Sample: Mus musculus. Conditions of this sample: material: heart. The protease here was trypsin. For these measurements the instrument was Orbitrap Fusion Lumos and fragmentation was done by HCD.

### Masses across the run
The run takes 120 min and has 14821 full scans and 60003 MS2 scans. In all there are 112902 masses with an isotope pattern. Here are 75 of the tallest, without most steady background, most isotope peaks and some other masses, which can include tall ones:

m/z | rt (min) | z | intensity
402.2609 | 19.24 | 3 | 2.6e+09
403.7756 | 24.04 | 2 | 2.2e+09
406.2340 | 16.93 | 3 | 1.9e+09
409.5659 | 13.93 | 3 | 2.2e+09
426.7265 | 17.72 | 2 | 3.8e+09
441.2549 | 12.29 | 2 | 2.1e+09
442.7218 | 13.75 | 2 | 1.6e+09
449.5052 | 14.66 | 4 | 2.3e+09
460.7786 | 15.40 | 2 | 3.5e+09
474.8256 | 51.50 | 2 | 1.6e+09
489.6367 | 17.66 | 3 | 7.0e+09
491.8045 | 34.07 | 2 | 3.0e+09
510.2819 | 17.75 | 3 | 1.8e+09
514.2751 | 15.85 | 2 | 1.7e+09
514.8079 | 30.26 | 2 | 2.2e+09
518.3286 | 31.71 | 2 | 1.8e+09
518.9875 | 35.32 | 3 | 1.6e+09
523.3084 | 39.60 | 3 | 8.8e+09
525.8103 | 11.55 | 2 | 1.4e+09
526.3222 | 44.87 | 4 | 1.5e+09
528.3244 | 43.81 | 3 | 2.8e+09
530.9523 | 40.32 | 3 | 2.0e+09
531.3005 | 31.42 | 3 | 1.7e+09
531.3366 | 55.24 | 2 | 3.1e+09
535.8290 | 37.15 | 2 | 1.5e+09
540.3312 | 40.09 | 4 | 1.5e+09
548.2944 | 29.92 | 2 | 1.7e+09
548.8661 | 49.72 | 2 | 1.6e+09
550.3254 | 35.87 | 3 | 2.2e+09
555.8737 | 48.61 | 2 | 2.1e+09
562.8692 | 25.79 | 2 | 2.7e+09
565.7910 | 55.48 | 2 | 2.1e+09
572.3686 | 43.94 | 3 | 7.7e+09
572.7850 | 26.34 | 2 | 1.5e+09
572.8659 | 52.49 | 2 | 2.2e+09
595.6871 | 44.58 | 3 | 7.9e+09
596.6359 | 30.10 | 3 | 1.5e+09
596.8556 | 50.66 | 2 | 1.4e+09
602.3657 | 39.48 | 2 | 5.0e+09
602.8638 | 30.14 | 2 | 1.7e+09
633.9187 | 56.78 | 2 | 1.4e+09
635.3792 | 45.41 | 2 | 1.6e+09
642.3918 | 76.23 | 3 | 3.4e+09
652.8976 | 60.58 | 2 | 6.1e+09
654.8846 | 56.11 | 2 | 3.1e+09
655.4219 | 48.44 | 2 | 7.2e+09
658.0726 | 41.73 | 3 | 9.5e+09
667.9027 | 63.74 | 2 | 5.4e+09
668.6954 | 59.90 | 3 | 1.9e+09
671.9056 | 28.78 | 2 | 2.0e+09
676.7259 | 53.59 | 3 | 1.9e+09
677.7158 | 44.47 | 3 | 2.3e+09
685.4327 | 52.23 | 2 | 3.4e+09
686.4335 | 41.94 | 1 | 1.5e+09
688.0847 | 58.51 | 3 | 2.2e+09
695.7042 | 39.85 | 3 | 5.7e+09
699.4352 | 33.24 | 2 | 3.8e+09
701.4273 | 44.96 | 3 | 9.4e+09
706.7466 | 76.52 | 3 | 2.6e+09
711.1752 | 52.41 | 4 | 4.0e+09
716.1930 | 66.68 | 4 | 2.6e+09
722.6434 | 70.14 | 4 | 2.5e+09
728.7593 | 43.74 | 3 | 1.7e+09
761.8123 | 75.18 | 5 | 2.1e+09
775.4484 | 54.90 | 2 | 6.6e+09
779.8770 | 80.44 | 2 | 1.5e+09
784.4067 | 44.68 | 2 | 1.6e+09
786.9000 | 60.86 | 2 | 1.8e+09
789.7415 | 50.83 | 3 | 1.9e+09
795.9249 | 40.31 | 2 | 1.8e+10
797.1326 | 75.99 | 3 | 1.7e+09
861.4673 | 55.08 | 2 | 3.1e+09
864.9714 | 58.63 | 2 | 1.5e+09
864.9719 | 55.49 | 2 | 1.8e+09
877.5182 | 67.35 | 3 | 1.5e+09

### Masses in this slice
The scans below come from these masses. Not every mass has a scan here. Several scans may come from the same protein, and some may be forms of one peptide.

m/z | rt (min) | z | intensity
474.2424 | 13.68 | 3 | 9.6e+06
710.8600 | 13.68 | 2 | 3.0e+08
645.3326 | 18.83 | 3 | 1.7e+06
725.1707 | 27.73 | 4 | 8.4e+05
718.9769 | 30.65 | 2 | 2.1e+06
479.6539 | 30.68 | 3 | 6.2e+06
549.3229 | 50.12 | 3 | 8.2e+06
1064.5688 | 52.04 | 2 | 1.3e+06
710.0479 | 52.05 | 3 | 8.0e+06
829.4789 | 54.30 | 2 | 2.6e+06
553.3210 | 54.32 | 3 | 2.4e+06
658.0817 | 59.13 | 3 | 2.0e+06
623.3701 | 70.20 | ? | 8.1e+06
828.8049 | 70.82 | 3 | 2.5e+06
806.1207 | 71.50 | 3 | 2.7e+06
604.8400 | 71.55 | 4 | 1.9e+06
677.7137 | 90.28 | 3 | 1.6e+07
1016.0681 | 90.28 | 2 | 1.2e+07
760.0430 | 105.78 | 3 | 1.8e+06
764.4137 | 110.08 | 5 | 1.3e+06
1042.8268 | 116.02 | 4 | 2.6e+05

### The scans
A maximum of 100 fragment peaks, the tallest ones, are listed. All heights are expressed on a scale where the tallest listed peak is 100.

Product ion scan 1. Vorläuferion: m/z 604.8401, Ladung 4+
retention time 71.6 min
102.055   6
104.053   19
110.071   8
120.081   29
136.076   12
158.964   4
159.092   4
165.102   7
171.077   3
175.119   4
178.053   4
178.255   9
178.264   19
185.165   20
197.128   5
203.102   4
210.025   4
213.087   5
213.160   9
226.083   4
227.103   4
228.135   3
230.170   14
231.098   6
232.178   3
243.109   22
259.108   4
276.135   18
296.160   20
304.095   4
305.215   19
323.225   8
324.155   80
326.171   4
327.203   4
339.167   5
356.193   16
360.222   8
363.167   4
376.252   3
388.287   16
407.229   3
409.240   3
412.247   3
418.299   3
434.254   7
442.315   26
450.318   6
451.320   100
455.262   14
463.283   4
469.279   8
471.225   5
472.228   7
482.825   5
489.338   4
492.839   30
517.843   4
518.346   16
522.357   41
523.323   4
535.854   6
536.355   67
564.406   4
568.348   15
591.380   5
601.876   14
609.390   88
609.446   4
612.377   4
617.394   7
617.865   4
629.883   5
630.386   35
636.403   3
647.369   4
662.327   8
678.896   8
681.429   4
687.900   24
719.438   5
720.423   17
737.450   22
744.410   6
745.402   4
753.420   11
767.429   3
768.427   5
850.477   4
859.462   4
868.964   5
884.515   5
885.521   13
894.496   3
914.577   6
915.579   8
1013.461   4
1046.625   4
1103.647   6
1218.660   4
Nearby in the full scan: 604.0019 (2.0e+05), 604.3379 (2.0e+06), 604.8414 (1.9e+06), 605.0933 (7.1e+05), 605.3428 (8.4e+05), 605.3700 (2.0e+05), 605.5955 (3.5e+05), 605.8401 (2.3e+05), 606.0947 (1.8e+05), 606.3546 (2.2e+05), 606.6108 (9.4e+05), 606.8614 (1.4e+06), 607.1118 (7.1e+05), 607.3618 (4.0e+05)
Annotated peaks: 102.055 is immonium E | 104.053 is immonium M | 185.165 is a2 | 213.160 is b2 | 304.095 is MDG internal | 305.215 is tag ion | 327.203 is b3 | 356.193 is INQ internal | 442.315 is y2 2+ | 451.320 is y1 | 455.262 is b4 | 469.279 is INQI internal | 492.839 is y3 2+ | 536.355 is y4 2+ | 568.348 is b5 | 601.876 is y5 2+ | 630.386 is y6 2+ | 678.896 is y7-H2O 2+ | 681.429 is b6 | 687.900 is y7 2+ | 744.410 is y8-H2O 2+ | 753.420 is y8 2+ | 859.462 is y10-H2O 2+ | 894.496 is b8-NH3
Call: VINQILTEMDGMSTK[+304.2071]K[+304.2071] (99%)
Protein: Transitional endoplasmic reticulum ATPase (Vcp, Q01853)

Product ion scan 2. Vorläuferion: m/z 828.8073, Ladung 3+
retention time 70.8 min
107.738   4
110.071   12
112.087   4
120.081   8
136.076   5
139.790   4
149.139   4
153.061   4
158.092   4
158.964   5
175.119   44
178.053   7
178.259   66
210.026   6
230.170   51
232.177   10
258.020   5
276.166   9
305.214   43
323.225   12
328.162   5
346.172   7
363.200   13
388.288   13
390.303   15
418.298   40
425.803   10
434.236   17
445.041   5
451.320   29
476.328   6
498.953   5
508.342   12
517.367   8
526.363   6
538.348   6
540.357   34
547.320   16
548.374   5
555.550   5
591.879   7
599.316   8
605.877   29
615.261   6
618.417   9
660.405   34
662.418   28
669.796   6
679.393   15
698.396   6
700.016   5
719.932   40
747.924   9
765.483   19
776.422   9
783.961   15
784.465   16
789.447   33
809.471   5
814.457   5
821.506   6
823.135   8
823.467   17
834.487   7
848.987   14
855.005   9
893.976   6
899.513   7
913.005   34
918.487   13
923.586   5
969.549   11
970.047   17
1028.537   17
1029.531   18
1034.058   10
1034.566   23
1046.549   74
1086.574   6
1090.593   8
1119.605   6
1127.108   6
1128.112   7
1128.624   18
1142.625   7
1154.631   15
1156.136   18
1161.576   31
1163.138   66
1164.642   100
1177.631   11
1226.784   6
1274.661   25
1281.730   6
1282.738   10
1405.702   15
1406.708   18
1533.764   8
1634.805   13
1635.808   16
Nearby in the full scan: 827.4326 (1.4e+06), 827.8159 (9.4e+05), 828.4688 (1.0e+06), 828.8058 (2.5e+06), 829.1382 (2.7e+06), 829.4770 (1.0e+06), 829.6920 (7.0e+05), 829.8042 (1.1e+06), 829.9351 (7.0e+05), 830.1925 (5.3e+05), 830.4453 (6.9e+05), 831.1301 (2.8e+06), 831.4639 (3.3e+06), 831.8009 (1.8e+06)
Annotated peaks: 112.087 is immonium R-NH3 | 158.092 is y1-NH3 | 175.119 is y1 | 276.166 is y2 | 305.214 is tag ion | 346.172 is y3-NH3 | 363.200 is y3 | 390.303 is a1 | 418.298 is b1 | 425.803 is b2 2+ | 434.236 is y4 | 476.328 is b3 2+ | 540.357 is b4 2+ | 547.320 is y5 | 605.877 is b5 2+ | 660.405 is y6 | 662.418 is b6 2+ | 719.932 is b7 2+ | 783.961 is b8 2+ | 784.465 is b8 2+ M+1 | 789.447 is y7 | 823.135 is p-NH3 3+ | 823.467 is p-NH3 3+ M+1 | 913.005 is b10 2+ | 918.487 is y8 | 969.549 is b11 2+ | 970.047 is b11 2+ M+1 | 1028.537 is y9-H2O | 1029.531 is y9-NH3 | 1034.058 is y15 2+ | 1034.566 is y15 2+ M+1 | 1046.549 is y9 | 1161.576 is y10 | 1274.661 is y11 | 1405.702 is y12 | 1406.708 is y12 M+1 | 1533.764 is y13 | 1634.805 is y14 | 1635.808 is y14 M+1
Call: [+304.2071]-LK[+304.2071]TQMLDQEELLASTR (99%)
Protein: Kinesin-1 heavy chain (Kif5b, Q61768)

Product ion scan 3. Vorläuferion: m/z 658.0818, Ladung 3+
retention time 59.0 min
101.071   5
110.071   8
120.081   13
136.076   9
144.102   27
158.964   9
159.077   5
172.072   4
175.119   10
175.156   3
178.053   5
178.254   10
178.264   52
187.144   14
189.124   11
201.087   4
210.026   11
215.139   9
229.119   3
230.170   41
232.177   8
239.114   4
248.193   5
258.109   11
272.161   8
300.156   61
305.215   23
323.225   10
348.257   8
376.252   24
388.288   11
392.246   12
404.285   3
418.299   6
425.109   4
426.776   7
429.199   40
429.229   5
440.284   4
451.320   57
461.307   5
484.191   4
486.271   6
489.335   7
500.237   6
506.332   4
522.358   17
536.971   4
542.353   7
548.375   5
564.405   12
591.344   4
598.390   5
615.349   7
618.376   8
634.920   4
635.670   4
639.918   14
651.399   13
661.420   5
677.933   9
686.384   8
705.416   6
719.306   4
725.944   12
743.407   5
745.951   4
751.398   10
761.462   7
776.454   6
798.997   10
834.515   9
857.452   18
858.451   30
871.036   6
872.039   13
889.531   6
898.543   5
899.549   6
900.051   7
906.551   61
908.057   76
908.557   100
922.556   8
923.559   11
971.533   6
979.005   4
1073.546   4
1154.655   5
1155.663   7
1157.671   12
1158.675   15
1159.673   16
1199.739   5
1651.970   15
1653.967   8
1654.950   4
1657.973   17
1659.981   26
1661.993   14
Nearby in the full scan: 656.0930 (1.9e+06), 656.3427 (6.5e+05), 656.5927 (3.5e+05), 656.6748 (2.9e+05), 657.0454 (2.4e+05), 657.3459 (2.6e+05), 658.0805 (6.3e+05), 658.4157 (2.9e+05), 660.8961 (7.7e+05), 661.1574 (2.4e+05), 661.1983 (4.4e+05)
Annotated peaks: 305.215 is tag ion | 348.257 is a1 | 376.252 is b1 | 451.320 is y1 | 489.335 is b2 | 522.358 is y2 | 542.353 is y4 2+ | 618.376 is b3 | 651.399 is y3 | 661.420 is b7 2+ | 677.933 is y7 2+ | 705.416 is b4 | 725.944 is b8 2+ | 761.462 is b9 2+ | 776.454 is b5 | 798.997 is y9 2+ | 889.531 is b6
Call: [+304.2071]-ALESALK[+304.2071]EAK[+304.2071] (99%)
Protein: Kinesin-1 heavy chain (Kif5b, Q61768) (or a close relative)

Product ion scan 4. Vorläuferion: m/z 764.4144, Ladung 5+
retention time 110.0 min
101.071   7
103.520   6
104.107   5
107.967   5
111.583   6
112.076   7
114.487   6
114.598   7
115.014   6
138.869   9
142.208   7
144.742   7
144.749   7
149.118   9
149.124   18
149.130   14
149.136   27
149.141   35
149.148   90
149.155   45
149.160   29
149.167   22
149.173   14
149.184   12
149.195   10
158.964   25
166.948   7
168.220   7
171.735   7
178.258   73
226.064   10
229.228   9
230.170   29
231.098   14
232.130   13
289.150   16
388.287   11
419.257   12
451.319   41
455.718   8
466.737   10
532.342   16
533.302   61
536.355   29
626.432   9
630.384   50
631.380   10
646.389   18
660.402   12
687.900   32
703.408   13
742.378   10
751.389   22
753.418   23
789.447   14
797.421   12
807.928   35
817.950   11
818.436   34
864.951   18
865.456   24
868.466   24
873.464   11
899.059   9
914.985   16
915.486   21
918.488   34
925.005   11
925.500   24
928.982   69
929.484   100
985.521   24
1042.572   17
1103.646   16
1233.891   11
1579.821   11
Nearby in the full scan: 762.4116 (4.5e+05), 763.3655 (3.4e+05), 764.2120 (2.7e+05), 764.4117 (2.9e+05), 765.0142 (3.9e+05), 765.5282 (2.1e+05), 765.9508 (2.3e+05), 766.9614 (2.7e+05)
Compared with scan 1, the neutral mass is about 1401.70 Da heavier. Recurring here: that scan's y1, y4 2+, y6 2+, y7 2+ and y8 2+.
Annotated peaks: 101.071 is immonium Q | 419.257 is b2 | 451.319 is y1 | 533.302 is b3 | 536.355 is y4 2+ | 630.384 is y6 2+ | 646.389 is b4 | 687.900 is y7 2+ | 703.408 is b5 | 742.378 is b14-H2O 2+ | 751.389 is b14 2+ | 753.418 is y8 2+ | 807.928 is b15 2+ | 817.950 is y9 2+ | 818.436 is b6 | 864.951 is b16 2+ | 865.456 is b16 2+ M+1 | 868.466 is y10 2+ | 925.005 is y11 2+ | 925.500 is y11 2+ M+1 | 928.982 is b17 2+ | 929.484 is b17 2+ M+1 | 985.521 is b18 2+
Call: [+304.2071]-GGNIGDGGGAADRVINQILTEMDGMSTK[+304.2071]K[+304.2071] (99%)
Protein: Transitional endoplasmic reticulum ATPase (Vcp, Q01853)

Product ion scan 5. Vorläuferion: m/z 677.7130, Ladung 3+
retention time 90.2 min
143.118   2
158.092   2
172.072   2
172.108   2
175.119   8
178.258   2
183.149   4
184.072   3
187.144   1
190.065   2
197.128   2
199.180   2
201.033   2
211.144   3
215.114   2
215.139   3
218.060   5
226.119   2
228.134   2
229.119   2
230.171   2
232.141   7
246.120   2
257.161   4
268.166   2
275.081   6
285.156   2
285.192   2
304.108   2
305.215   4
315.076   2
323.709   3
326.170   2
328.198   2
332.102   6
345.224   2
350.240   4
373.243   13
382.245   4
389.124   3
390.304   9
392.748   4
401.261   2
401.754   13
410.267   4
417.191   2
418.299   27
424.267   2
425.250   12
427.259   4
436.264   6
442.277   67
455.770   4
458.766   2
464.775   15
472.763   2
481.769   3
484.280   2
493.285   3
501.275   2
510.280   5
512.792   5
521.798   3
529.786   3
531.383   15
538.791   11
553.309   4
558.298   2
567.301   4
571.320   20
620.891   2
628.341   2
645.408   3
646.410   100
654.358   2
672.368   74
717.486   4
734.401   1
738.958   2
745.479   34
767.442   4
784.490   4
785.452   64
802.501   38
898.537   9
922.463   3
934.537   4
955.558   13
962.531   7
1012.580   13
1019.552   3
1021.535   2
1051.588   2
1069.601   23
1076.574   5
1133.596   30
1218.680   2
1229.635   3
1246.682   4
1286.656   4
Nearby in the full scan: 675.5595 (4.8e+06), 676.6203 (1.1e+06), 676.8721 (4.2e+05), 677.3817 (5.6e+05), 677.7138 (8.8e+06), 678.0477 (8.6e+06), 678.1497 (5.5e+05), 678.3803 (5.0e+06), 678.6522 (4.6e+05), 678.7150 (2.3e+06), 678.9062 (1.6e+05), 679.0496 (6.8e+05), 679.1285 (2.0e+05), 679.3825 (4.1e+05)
Annotated peaks: 158.092 is y1-NH3 | 172.072 is GGG internal | 175.119 is y1 | 183.149 is PL-CO internal | 187.144 is LT-CO internal | 190.065 is GC[+57.0215]-CO internal | 197.128 is LT-H2O internal | 211.144 is PL internal | 215.114 is y2-NH3 | 215.139 is LT internal | 218.060 is GC[+57.0215] internal | 228.134 is GGL internal | 229.119 is LD internal | 232.141 is y2 | 268.166 is PLG internal | 275.081 is GC[+57.0215]G internal | 285.156 is GGGL internal | 305.215 is tag ion | 328.198 is y3-NH3 | 332.102 is GC[+57.0215]GG internal | 345.224 is y3 | 390.304 is a1 | 418.299 is b1 | 424.267 is y4-H2O | 425.250 is y4-NH3 | 442.277 is y4 | 531.383 is b2 | 553.309 is y5-H2O | 571.320 is y5 | 646.410 is b3 | 654.358 is y6-H2O | 672.368 is y6 | 717.486 is a4 | 745.479 is b4 | 767.442 is y7-H2O | 784.490 is b5-H2O | 785.452 is y7 | 802.501 is b5 | 898.537 is y8 | 934.537 is a6 | 955.558 is y9 | 962.531 is b6 | 1012.580 is y10 | 1019.552 is b7 | 1051.588 is y11-H2O | 1069.601 is y11 | 1076.574 is b8 | 1133.596 is b9 | 1218.680 is a10 | 1229.635 is y12 | 1246.682 is b10 | 1286.656 is y13
Call: [+304.2071]-ILDVGC[+57.0215]GGGLLTEPLGR (99%)
Protein: Ubiquinone biosynthesis O-methyltransferase, mitochondrial (Coq3, Q8BMS4)

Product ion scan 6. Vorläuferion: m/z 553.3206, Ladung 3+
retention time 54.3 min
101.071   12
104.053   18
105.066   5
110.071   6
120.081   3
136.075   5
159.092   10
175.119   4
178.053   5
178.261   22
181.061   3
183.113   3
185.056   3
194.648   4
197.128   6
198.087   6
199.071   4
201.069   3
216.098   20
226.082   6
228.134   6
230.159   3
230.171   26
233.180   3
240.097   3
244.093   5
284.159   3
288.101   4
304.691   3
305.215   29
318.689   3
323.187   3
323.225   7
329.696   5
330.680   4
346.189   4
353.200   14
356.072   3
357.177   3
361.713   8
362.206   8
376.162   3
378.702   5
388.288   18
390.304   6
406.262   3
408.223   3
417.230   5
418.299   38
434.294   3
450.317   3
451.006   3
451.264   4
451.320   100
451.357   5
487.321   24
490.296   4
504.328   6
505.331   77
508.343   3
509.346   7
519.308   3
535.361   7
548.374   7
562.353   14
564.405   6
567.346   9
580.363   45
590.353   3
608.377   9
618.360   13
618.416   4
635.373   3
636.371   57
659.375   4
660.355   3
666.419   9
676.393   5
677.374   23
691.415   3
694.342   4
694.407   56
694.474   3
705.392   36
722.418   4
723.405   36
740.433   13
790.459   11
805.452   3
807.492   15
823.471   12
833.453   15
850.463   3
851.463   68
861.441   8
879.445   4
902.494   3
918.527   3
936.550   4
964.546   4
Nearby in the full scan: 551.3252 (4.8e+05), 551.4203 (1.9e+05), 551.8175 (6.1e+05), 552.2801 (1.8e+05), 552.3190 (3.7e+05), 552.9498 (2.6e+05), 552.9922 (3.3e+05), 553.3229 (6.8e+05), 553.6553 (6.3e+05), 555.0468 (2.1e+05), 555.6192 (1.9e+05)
Annotated peaks: 101.071 is immonium Q | 104.053 is immonium M | 198.087 is SQ-H2O internal | 216.098 is SQ internal | 226.082 is NE-H2O internal | 228.134 is LN internal | 244.093 is NE internal | 305.215 is tag ion | 357.177 is LNE internal | 390.304 is a1 | 418.299 is b1 | 434.294 is y1-NH3 | 451.320 is y1 | 487.321 is b2-H2O | 505.331 is b2 | 562.353 is y2-H2O | 580.363 is y2 | 608.377 is a3 | 618.360 is b3-H2O | 636.371 is b3 | 676.393 is y3-H2O | 677.374 is y3-NH3 | 694.407 is y3 | 705.392 is b4-H2O | 723.405 is b4 | 790.459 is y4-NH3 | 807.492 is y4 | 823.471 is a5 | 833.453 is b5-H2O | 851.463 is b5 | 918.527 is y5-NH3 | 936.550 is a6 | 964.546 is b6
Call: [+304.2071]-LSMSQLNEK[+304.2071] (99%)
Protein: ATP-dependent RNA helicase A (Dhx9, O70133)

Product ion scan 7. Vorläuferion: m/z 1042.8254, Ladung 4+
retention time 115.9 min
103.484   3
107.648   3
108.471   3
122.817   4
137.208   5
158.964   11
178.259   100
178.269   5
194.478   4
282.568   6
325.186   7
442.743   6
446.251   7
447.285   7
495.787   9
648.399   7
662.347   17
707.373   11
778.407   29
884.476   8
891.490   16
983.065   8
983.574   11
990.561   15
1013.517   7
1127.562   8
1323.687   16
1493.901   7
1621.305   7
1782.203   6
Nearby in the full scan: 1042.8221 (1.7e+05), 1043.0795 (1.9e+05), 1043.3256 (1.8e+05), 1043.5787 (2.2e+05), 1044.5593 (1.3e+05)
Annotated peaks: 325.186 is PNI internal | 442.743 is y7 2+ | 447.285 is b2 | 648.399 is SK[+304.2071]Q internal | 662.347 is y11 2+ | 707.373 is b4 | 778.407 is b5 | 884.476 is y7 | 891.490 is b6 | 983.065 is b13 2+ | 983.574 is b13 2+ M+1 | 990.561 is b7 | 1013.517 is y8 | 1127.562 is y9 | 1323.687 is y11
Call: [+304.2071]-AAMEALVVEVSK[+304.2071]QPNIISQLDPVNEHMLNTIR (90%)
Protein: ATP-dependent RNA helicase A (Dhx9, O70133)

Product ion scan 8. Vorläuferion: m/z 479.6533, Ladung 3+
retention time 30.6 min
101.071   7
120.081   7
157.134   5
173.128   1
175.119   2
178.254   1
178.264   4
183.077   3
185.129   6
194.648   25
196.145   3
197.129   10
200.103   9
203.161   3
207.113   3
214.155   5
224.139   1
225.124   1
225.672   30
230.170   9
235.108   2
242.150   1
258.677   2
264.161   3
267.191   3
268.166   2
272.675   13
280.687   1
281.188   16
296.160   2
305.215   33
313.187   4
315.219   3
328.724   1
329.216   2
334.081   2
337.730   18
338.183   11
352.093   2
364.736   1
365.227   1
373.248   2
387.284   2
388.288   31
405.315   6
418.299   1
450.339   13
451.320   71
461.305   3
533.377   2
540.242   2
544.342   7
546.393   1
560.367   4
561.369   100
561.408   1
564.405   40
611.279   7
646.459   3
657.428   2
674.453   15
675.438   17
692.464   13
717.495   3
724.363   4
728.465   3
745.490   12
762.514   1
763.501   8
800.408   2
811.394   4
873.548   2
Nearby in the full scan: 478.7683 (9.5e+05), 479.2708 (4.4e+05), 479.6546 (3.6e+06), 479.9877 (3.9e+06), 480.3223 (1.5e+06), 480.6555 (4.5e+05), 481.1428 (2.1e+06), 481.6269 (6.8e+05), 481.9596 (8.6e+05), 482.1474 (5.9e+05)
Annotated peaks: 101.071 is immonium Q | 157.134 is LA-CO internal | 185.129 is LA internal | 200.103 is AQ internal | 214.155 is QL-CO internal | 242.150 is QL internal | 272.675 is b2-NH3 2+ | 281.188 is b2 2+ | 305.215 is tag ion | 313.187 is QLA internal | 328.724 is b3-H2O 2+ | 329.216 is b3-NH3 2+ | 337.730 is b3 2+ | 364.736 is b4-NH3 2+ | 373.248 is b4 2+ | 405.315 is a1 | 451.320 is y1 | 533.377 is a2 | 544.342 is b2-NH3 | 546.393 is y2-H2O | 561.369 is b2 | 564.405 is y2 | 646.459 is a3 | 657.428 is b3-NH3 | 674.453 is b3 | 675.438 is y3-NH3 | 692.464 is y3 | 717.495 is a4 | 728.465 is b4-NH3 | 745.490 is b4 | 763.501 is y4 | 873.548 is b5
Call: [+304.2071]-KQLAQIK[+304.2071] (35%) / K[+304.2071]QLAQIK[+304.2071] (35%)
Too few site-determining ions to place the modification firmly.
Protein: Transitional endoplasmic reticulum ATPase (Vcp, Q01853), if the peptide is right

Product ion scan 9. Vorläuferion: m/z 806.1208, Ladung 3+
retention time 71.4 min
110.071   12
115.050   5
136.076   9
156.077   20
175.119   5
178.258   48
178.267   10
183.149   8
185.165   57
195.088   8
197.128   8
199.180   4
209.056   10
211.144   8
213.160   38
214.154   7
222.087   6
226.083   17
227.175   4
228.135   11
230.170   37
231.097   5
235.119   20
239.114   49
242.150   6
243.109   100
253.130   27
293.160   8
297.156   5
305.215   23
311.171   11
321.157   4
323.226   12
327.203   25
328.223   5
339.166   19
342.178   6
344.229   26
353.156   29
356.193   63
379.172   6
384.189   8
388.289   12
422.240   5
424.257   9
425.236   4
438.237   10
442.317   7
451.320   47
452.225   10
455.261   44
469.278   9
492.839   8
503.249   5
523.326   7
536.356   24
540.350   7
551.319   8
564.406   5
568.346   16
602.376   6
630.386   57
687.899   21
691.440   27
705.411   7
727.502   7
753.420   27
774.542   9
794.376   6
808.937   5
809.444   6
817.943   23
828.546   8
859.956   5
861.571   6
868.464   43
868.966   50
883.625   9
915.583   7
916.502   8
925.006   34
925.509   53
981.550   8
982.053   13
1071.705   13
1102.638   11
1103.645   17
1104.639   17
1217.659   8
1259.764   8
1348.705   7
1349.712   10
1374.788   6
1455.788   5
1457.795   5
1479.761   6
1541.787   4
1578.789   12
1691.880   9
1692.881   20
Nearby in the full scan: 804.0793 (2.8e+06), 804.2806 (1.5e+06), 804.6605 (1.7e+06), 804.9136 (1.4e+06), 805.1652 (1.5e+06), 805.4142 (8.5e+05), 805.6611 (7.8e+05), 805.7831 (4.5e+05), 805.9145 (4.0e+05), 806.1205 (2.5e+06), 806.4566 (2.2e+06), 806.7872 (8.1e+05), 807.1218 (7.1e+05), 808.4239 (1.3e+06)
Same neutral mass as scan 1, at another charge and at about the same time. The peaks in common include scan 1's b5, y1, y2 2+, y3 2+, y4 2+, y6 2+, y7 2+ and y8 2+.
Annotated peaks: 185.165 is a2 | 213.160 is b2 | 305.215 is tag ion | 327.203 is b3 | 328.223 is ILT internal | 356.193 is INQ internal | 438.237 is b4-NH3 | 442.317 is y2 2+ | 451.320 is y1 | 455.261 is b4 | 469.278 is INQI internal | 492.839 is y3 2+ | 536.356 is y4 2+ | 540.350 is a5 | 551.319 is b5-NH3 | 568.346 is b5 | 630.386 is y6 2+ | 687.899 is y7 2+ | 753.420 is y8 2+ | 808.937 is y9-H2O 2+ | 809.444 is y9-H2O 2+ M+1 | 817.943 is y9 2+ | 859.956 is y10-NH3 2+ | 868.464 is y10 2+ | 868.966 is y10 2+ M+1 | 883.625 is y2 | 916.502 is y11-NH3 2+ | 925.006 is y11 2+ | 925.509 is y11 2+ M+1 | 981.550 is y12 2+ | 982.053 is y12 2+ M+1 | 1071.705 is y4 | 1259.764 is y6 | 1374.788 is y7
Call: VINQILTEMDGMSTK[+304.2071]K[+304.2071] (99%)
Protein: Transitional endoplasmic reticulum ATPase (Vcp, Q01853)

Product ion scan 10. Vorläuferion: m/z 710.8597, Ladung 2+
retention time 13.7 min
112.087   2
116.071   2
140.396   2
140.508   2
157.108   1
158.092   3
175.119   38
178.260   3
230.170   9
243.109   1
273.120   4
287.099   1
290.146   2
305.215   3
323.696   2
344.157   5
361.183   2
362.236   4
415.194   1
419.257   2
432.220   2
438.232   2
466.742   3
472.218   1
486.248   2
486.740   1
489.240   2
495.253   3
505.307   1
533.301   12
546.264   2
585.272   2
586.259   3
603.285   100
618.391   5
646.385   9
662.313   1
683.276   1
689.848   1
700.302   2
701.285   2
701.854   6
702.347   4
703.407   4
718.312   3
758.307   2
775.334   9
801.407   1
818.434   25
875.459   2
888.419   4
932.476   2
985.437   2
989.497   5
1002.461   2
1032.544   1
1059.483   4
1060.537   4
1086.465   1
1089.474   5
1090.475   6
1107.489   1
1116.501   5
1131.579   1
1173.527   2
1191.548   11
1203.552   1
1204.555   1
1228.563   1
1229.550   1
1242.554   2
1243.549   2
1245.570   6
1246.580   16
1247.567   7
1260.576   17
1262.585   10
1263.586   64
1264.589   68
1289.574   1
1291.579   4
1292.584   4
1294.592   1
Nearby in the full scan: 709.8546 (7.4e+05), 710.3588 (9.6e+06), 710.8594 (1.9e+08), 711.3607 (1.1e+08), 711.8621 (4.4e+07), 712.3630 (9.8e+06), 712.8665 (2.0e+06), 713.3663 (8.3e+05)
Relative to scan 4, this peptide measures about 2397.33 Da lighter. Shared peaks include that scan's b2, b3, b4, b5 and b6.
Annotated peaks: 112.087 is immonium R-NH3 | 157.108 is y1-H2O | 158.092 is y1-NH3 | 175.119 is y1 | 243.109 is GGGA internal | 273.120 is y2-NH3 | 287.099 is GDGG internal | 290.146 is y2 | 305.215 is tag ion | 344.157 is y3-NH3 | 361.183 is y3 | 362.236 is b1 | 415.194 is y4-NH3 | 419.257 is b2 | 432.220 is y4 | 472.218 is y5-NH3 | 489.240 is y5 | 505.307 is a3 | 533.301 is b3 | 546.264 is y6 | 585.272 is y7-H2O | 586.259 is y7-NH3 | 603.285 is y7 | 618.391 is a4 | 646.385 is b4 | 700.302 is y8-H2O | 701.285 is y8-NH3 | 701.854 is p-H2O 2+ | 702.347 is p-NH3 2+ | 703.407 is b5 | 718.312 is y8 | 758.307 is y9-NH3 | 775.334 is y9 | 801.407 is b6-NH3 | 818.434 is b6 | 875.459 is b7 | 888.419 is y10 | 932.476 is b8 | 985.437 is y11-NH3 | 989.497 is b9 | 1002.461 is y11 | 1032.544 is a10 | 1059.483 is y12 | 1060.537 is b10 | 1131.579 is b11
Call: [+304.2071]-GGNIGDGGGAADR (99%)
Protein: Transitional endoplasmic reticulum ATPase (Vcp, Q01853)

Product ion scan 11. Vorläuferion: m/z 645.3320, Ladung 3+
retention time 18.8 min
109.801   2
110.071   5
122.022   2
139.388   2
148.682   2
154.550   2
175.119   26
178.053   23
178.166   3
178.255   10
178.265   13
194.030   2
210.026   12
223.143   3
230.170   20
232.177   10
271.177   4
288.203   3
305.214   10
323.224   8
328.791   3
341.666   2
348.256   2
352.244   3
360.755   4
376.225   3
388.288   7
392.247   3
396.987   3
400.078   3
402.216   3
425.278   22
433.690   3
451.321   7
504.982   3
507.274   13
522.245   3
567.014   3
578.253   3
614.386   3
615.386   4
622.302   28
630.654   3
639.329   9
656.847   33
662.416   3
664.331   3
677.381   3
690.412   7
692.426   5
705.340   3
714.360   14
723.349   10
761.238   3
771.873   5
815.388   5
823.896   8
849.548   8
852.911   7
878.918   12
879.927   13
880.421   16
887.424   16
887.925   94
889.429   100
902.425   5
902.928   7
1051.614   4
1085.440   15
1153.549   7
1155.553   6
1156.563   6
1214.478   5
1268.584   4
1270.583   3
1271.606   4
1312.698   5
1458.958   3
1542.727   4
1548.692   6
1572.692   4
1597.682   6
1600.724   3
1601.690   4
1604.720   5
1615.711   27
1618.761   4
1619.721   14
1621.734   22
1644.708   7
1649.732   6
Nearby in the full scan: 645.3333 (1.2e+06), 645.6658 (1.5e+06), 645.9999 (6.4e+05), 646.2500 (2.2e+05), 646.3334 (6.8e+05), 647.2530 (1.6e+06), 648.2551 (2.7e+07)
Annotated peaks: 175.119 is y1 | 271.177 is y2-NH3 | 288.203 is y2 | 305.214 is tag ion | 352.244 is y3-NH3 2+ | 360.755 is y3 2+ | 392.247 is b1 | 425.278 is y4 2+ | 507.274 is b2 | 622.302 is b3 | 639.329 is p-H2O 3+ | 656.847 is y8 2+ | 677.381 is DEK[+304.2071] internal | 705.340 is b4-H2O | 714.360 is y9 2+ | 723.349 is b4 | 771.873 is y10 2+ | 815.388 is b9-NH3 2+ | 823.896 is b9 2+ | 849.548 is y4 | 1051.614 is y6 | 1085.440 is b7 | 1214.478 is b8 | 1312.698 is y8 | 1542.727 is y10
Call: [+304.2071]-SDDTC[+57.0215]SDEK[+304.2071]IR (99%)
Protein: Transitional endoplasmic reticulum ATPase (Vcp, Q01853)

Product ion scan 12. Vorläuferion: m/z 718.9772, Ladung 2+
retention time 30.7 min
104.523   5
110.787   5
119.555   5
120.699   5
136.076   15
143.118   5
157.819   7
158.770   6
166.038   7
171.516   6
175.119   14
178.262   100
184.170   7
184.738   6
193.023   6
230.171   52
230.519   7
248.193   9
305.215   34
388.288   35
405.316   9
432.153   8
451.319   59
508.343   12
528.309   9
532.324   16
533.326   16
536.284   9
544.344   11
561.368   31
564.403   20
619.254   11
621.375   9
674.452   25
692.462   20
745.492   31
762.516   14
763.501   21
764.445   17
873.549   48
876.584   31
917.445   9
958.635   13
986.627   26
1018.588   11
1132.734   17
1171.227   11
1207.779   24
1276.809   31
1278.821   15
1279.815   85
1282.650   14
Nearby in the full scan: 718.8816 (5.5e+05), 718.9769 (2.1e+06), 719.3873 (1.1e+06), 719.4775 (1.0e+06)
Annotated peaks: 305.215 is tag ion | 405.316 is a1 | 451.319 is y1 | 544.344 is b2-NH3 | 561.368 is b2 | 564.403 is y2 | 674.452 is b3 | 692.462 is y3 | 745.492 is b4 | 763.501 is y4 | 873.549 is b5 | 876.584 is y5 | 958.635 is a6 | 986.627 is b6
Call: K[+304.2071]QLAQIK[+304.2071] (55%) / [+304.2071]-KQLAQIK[+304.2071] (10%)
Too few site-determining ions to place the modification firmly.
Protein: Transitional endoplasmic reticulum ATPase (Vcp, Q01853), if the peptide is right

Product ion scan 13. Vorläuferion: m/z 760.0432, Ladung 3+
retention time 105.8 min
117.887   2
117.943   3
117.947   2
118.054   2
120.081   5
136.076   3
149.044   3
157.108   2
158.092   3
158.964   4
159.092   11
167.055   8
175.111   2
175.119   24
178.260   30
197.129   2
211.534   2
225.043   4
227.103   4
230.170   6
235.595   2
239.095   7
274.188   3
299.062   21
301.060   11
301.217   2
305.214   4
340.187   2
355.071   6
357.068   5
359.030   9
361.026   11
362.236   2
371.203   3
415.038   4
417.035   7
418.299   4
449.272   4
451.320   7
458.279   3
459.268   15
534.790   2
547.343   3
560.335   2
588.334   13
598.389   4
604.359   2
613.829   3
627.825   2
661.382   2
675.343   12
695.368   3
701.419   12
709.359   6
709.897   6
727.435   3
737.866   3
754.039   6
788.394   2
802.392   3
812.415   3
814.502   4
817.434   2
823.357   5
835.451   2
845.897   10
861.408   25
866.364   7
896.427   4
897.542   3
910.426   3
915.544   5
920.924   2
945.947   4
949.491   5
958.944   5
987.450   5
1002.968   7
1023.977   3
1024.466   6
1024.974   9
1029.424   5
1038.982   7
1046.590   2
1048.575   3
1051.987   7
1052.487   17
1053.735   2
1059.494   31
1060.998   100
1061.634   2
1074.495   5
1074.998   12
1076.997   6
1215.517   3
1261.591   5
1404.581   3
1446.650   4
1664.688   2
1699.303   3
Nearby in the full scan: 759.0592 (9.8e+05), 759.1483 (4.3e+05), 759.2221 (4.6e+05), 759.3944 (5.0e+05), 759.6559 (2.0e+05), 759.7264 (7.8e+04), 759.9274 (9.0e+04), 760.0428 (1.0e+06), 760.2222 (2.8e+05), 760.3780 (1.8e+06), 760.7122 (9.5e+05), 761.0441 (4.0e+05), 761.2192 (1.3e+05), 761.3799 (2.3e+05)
Annotated peaks: 120.081 is immonium F | 157.108 is y1-H2O | 158.092 is y1-NH3 | 159.092 is immonium W | 175.119 is y1 | 274.188 is y2 | 305.214 is tag ion | 340.187 is PEL internal | 362.236 is b1 | 371.203 is y3-NH3 | 459.268 is y4 | 560.335 is a3 | 588.334 is b3 | 675.343 is y6 | 701.419 is b4 | 754.039 is p-H2O 3+ | 814.502 is b5 | 845.897 is y14 2+ | 866.364 is y8-NH3 | 897.542 is b6-H2O | 910.426 is y15 2+ | 915.544 is b6 | 958.944 is y16 2+ | 1046.590 is b7 | 1215.517 is y10-NH3
Call: [+304.2071]-GPELLTMW[+15.9949]FGESEANVR and a sodium ion in place of a proton (+21.982 Da), position not fixed by the fragments (70%) / [+304.2071]-GPELLTM[+15.9949]WFGESEANVR + a sodium ion in place of a proton (+21.982 Da) (site open) (20%)
Too few site-determining ions to place the modification firmly.
Protein: Transitional endoplasmic reticulum ATPase (Vcp, Q01853)

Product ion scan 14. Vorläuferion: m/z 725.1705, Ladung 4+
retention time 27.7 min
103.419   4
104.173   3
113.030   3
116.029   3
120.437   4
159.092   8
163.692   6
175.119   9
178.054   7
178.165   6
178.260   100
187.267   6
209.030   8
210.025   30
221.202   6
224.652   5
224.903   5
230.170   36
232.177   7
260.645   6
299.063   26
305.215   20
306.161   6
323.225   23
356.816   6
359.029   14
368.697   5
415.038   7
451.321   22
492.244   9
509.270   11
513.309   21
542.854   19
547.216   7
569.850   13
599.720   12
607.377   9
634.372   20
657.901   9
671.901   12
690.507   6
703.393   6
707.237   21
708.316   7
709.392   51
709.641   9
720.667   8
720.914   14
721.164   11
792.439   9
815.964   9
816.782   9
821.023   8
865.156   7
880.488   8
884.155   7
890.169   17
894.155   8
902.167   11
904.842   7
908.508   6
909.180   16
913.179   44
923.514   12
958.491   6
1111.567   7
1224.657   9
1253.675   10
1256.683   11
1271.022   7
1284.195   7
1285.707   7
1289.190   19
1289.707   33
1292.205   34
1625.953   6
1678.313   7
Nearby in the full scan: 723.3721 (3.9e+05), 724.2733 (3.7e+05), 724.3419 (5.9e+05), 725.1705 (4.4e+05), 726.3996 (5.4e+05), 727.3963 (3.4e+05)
Annotated peaks: 305.215 is tag ion | 451.321 is y1 | 513.309 is b3 2+ | 542.854 is y4 2+ | 569.850 is b4 2+ | 607.377 is y5 2+ | 634.372 is b5 2+ | 657.901 is y6 2+ | 720.667 is p-H2O 4+ | 720.914 is p-NH3 4+ | 721.164 is p-NH3 4+ M+1 | 792.439 is b8 2+ | 815.964 is y9 2+ | 880.488 is y10 2+
Call: [+304.2071]-C[+57.0215]K[+304.2071]QLESTQTESNK[+304.2071]K[+304.2071] (99%)
Protein: Kinesin-1 heavy chain (Kif5b, Q61768)

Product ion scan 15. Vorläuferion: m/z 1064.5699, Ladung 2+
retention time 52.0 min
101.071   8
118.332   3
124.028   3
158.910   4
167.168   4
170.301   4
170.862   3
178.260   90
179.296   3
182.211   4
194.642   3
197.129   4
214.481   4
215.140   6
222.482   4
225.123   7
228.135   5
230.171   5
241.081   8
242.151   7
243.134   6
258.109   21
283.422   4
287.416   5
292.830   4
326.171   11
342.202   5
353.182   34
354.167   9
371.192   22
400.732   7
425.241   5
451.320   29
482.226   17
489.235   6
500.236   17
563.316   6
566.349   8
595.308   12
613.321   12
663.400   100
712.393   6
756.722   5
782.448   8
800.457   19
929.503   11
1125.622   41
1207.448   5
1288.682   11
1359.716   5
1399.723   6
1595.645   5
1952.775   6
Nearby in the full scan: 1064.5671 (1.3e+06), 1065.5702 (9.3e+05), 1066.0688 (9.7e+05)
Annotated peaks: 101.071 is immonium Q | 197.129 is PV internal | 215.140 is a2 | 225.123 is b2-H2O | 228.135 is VQ internal | 242.151 is LQ internal | 243.134 is b2 | 258.109 is QE internal | 326.171 is PVE internal | 342.202 is ELV internal | 353.182 is b3-H2O | 354.167 is b3-NH3 | 371.192 is b3 | 451.320 is y1 | 482.226 is b4-H2O | 489.235 is YPVE internal | 500.236 is b4 | 563.316 is y7 2+ | 566.349 is y2 | 595.308 is b5-H2O | 613.321 is b5 | 663.400 is y3 | 712.393 is b6 | 782.448 is y4-H2O | 800.457 is y4 | 929.503 is y5 | 1125.622 is y7 | 1288.682 is y8 | 1399.723 is y9-NH3
Call: ELQELVQYPVEHPDK[+304.2071] (99%)
Protein: Transitional endoplasmic reticulum ATPase (Vcp, Q01853)

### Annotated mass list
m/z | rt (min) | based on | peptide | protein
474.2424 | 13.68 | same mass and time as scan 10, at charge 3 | [+304.2071]-GGNIGDGGGAADR | Vcp
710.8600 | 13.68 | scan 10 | [+304.2071]-GGNIGDGGGAADR | Vcp
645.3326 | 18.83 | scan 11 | [+304.2071]-SDDTC[+57.0215]SDEK[+304.2071]IR | Vcp
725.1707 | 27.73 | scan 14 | [+304.2071]-C[+57.0215]K[+304.2071]QLESTQTESNK[+304.2071]K[+304.2071] | Kif5b
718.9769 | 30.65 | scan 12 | K[+304.2071]QLAQIK[+304.2071] (uncertain) | Vcp, if the peptide is right
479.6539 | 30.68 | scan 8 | [+304.2071]-KQLAQIK[+304.2071] (only a guess) | Vcp, if the peptide is right
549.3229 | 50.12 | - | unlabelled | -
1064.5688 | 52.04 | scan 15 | ELQELVQYPVEHPDK[+304.2071] | Vcp
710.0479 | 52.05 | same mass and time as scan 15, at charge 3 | ELQELVQYPVEHPDK[+304.2071] | Vcp
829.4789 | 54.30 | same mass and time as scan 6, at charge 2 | [+304.2071]-LSMSQLNEK[+304.2071] | Dhx9
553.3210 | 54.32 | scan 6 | [+304.2071]-LSMSQLNEK[+304.2071] | Dhx9
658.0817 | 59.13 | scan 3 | [+304.2071]-ALESALK[+304.2071]EAK[+304.2071] | Kif5b (or a close relative)
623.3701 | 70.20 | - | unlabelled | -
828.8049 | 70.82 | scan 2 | [+304.2071]-LK[+304.2071]TQMLDQEELLASTR | Kif5b
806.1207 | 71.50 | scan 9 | VINQILTEMDGMSTK[+304.2071]K[+304.2071] | Vcp
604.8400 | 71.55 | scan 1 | VINQILTEMDGMSTK[+304.2071]K[+304.2071] | Vcp
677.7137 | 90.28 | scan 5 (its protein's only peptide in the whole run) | [+304.2071]-ILDVGC[+57.0215]GGGLLTEPLGR | Coq3 (rests on one peptide)
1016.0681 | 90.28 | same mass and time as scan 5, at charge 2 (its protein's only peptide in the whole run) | [+304.2071]-ILDVGC[+57.0215]GGGLLTEPLGR | Coq3 (rests on one peptide)
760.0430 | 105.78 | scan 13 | [+304.2071]-GPELLTMW[+15.9949]FGESEANVR and a sodium ion in place of a proton (+21.982 Da), position not fixed by the fragments (site uncertain) | Vcp
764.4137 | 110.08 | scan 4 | [+304.2071]-GGNIGDGGGAADRVINQILTEMDGMSTK[+304.2071]K[+304.2071] | Vcp
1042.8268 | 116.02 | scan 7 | [+304.2071]-AAMEALVVEVSK[+304.2071]QPNIISQLDPVNEHMLNTIR | Dhx9

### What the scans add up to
- Scans 1, 4, 9, 10, 11, 13 and 15: 6 peptides of Transitional endoplasmic reticulum ATPase (Vcp, Q01853). These scans cover residues 73-83, 488-502, 544-560 and 587-615 of its 806 residues. Scans 8 and 12 may belong here too.
- Scans 2, 3 and 14: 3 peptides of Kinesin-1 heavy chain (Kif5b, Q61768). These scans cover residues 449-464, 608-621 and 876-885 of its 963 residues. 1 of the peptides could also come from a close relative.
- Scans 6 and 7: 2 peptides of ATP-dependent RNA helicase A (Dhx9, O70133). These scans cover residues 624-632 and 1106-1137 of its 1380 residues.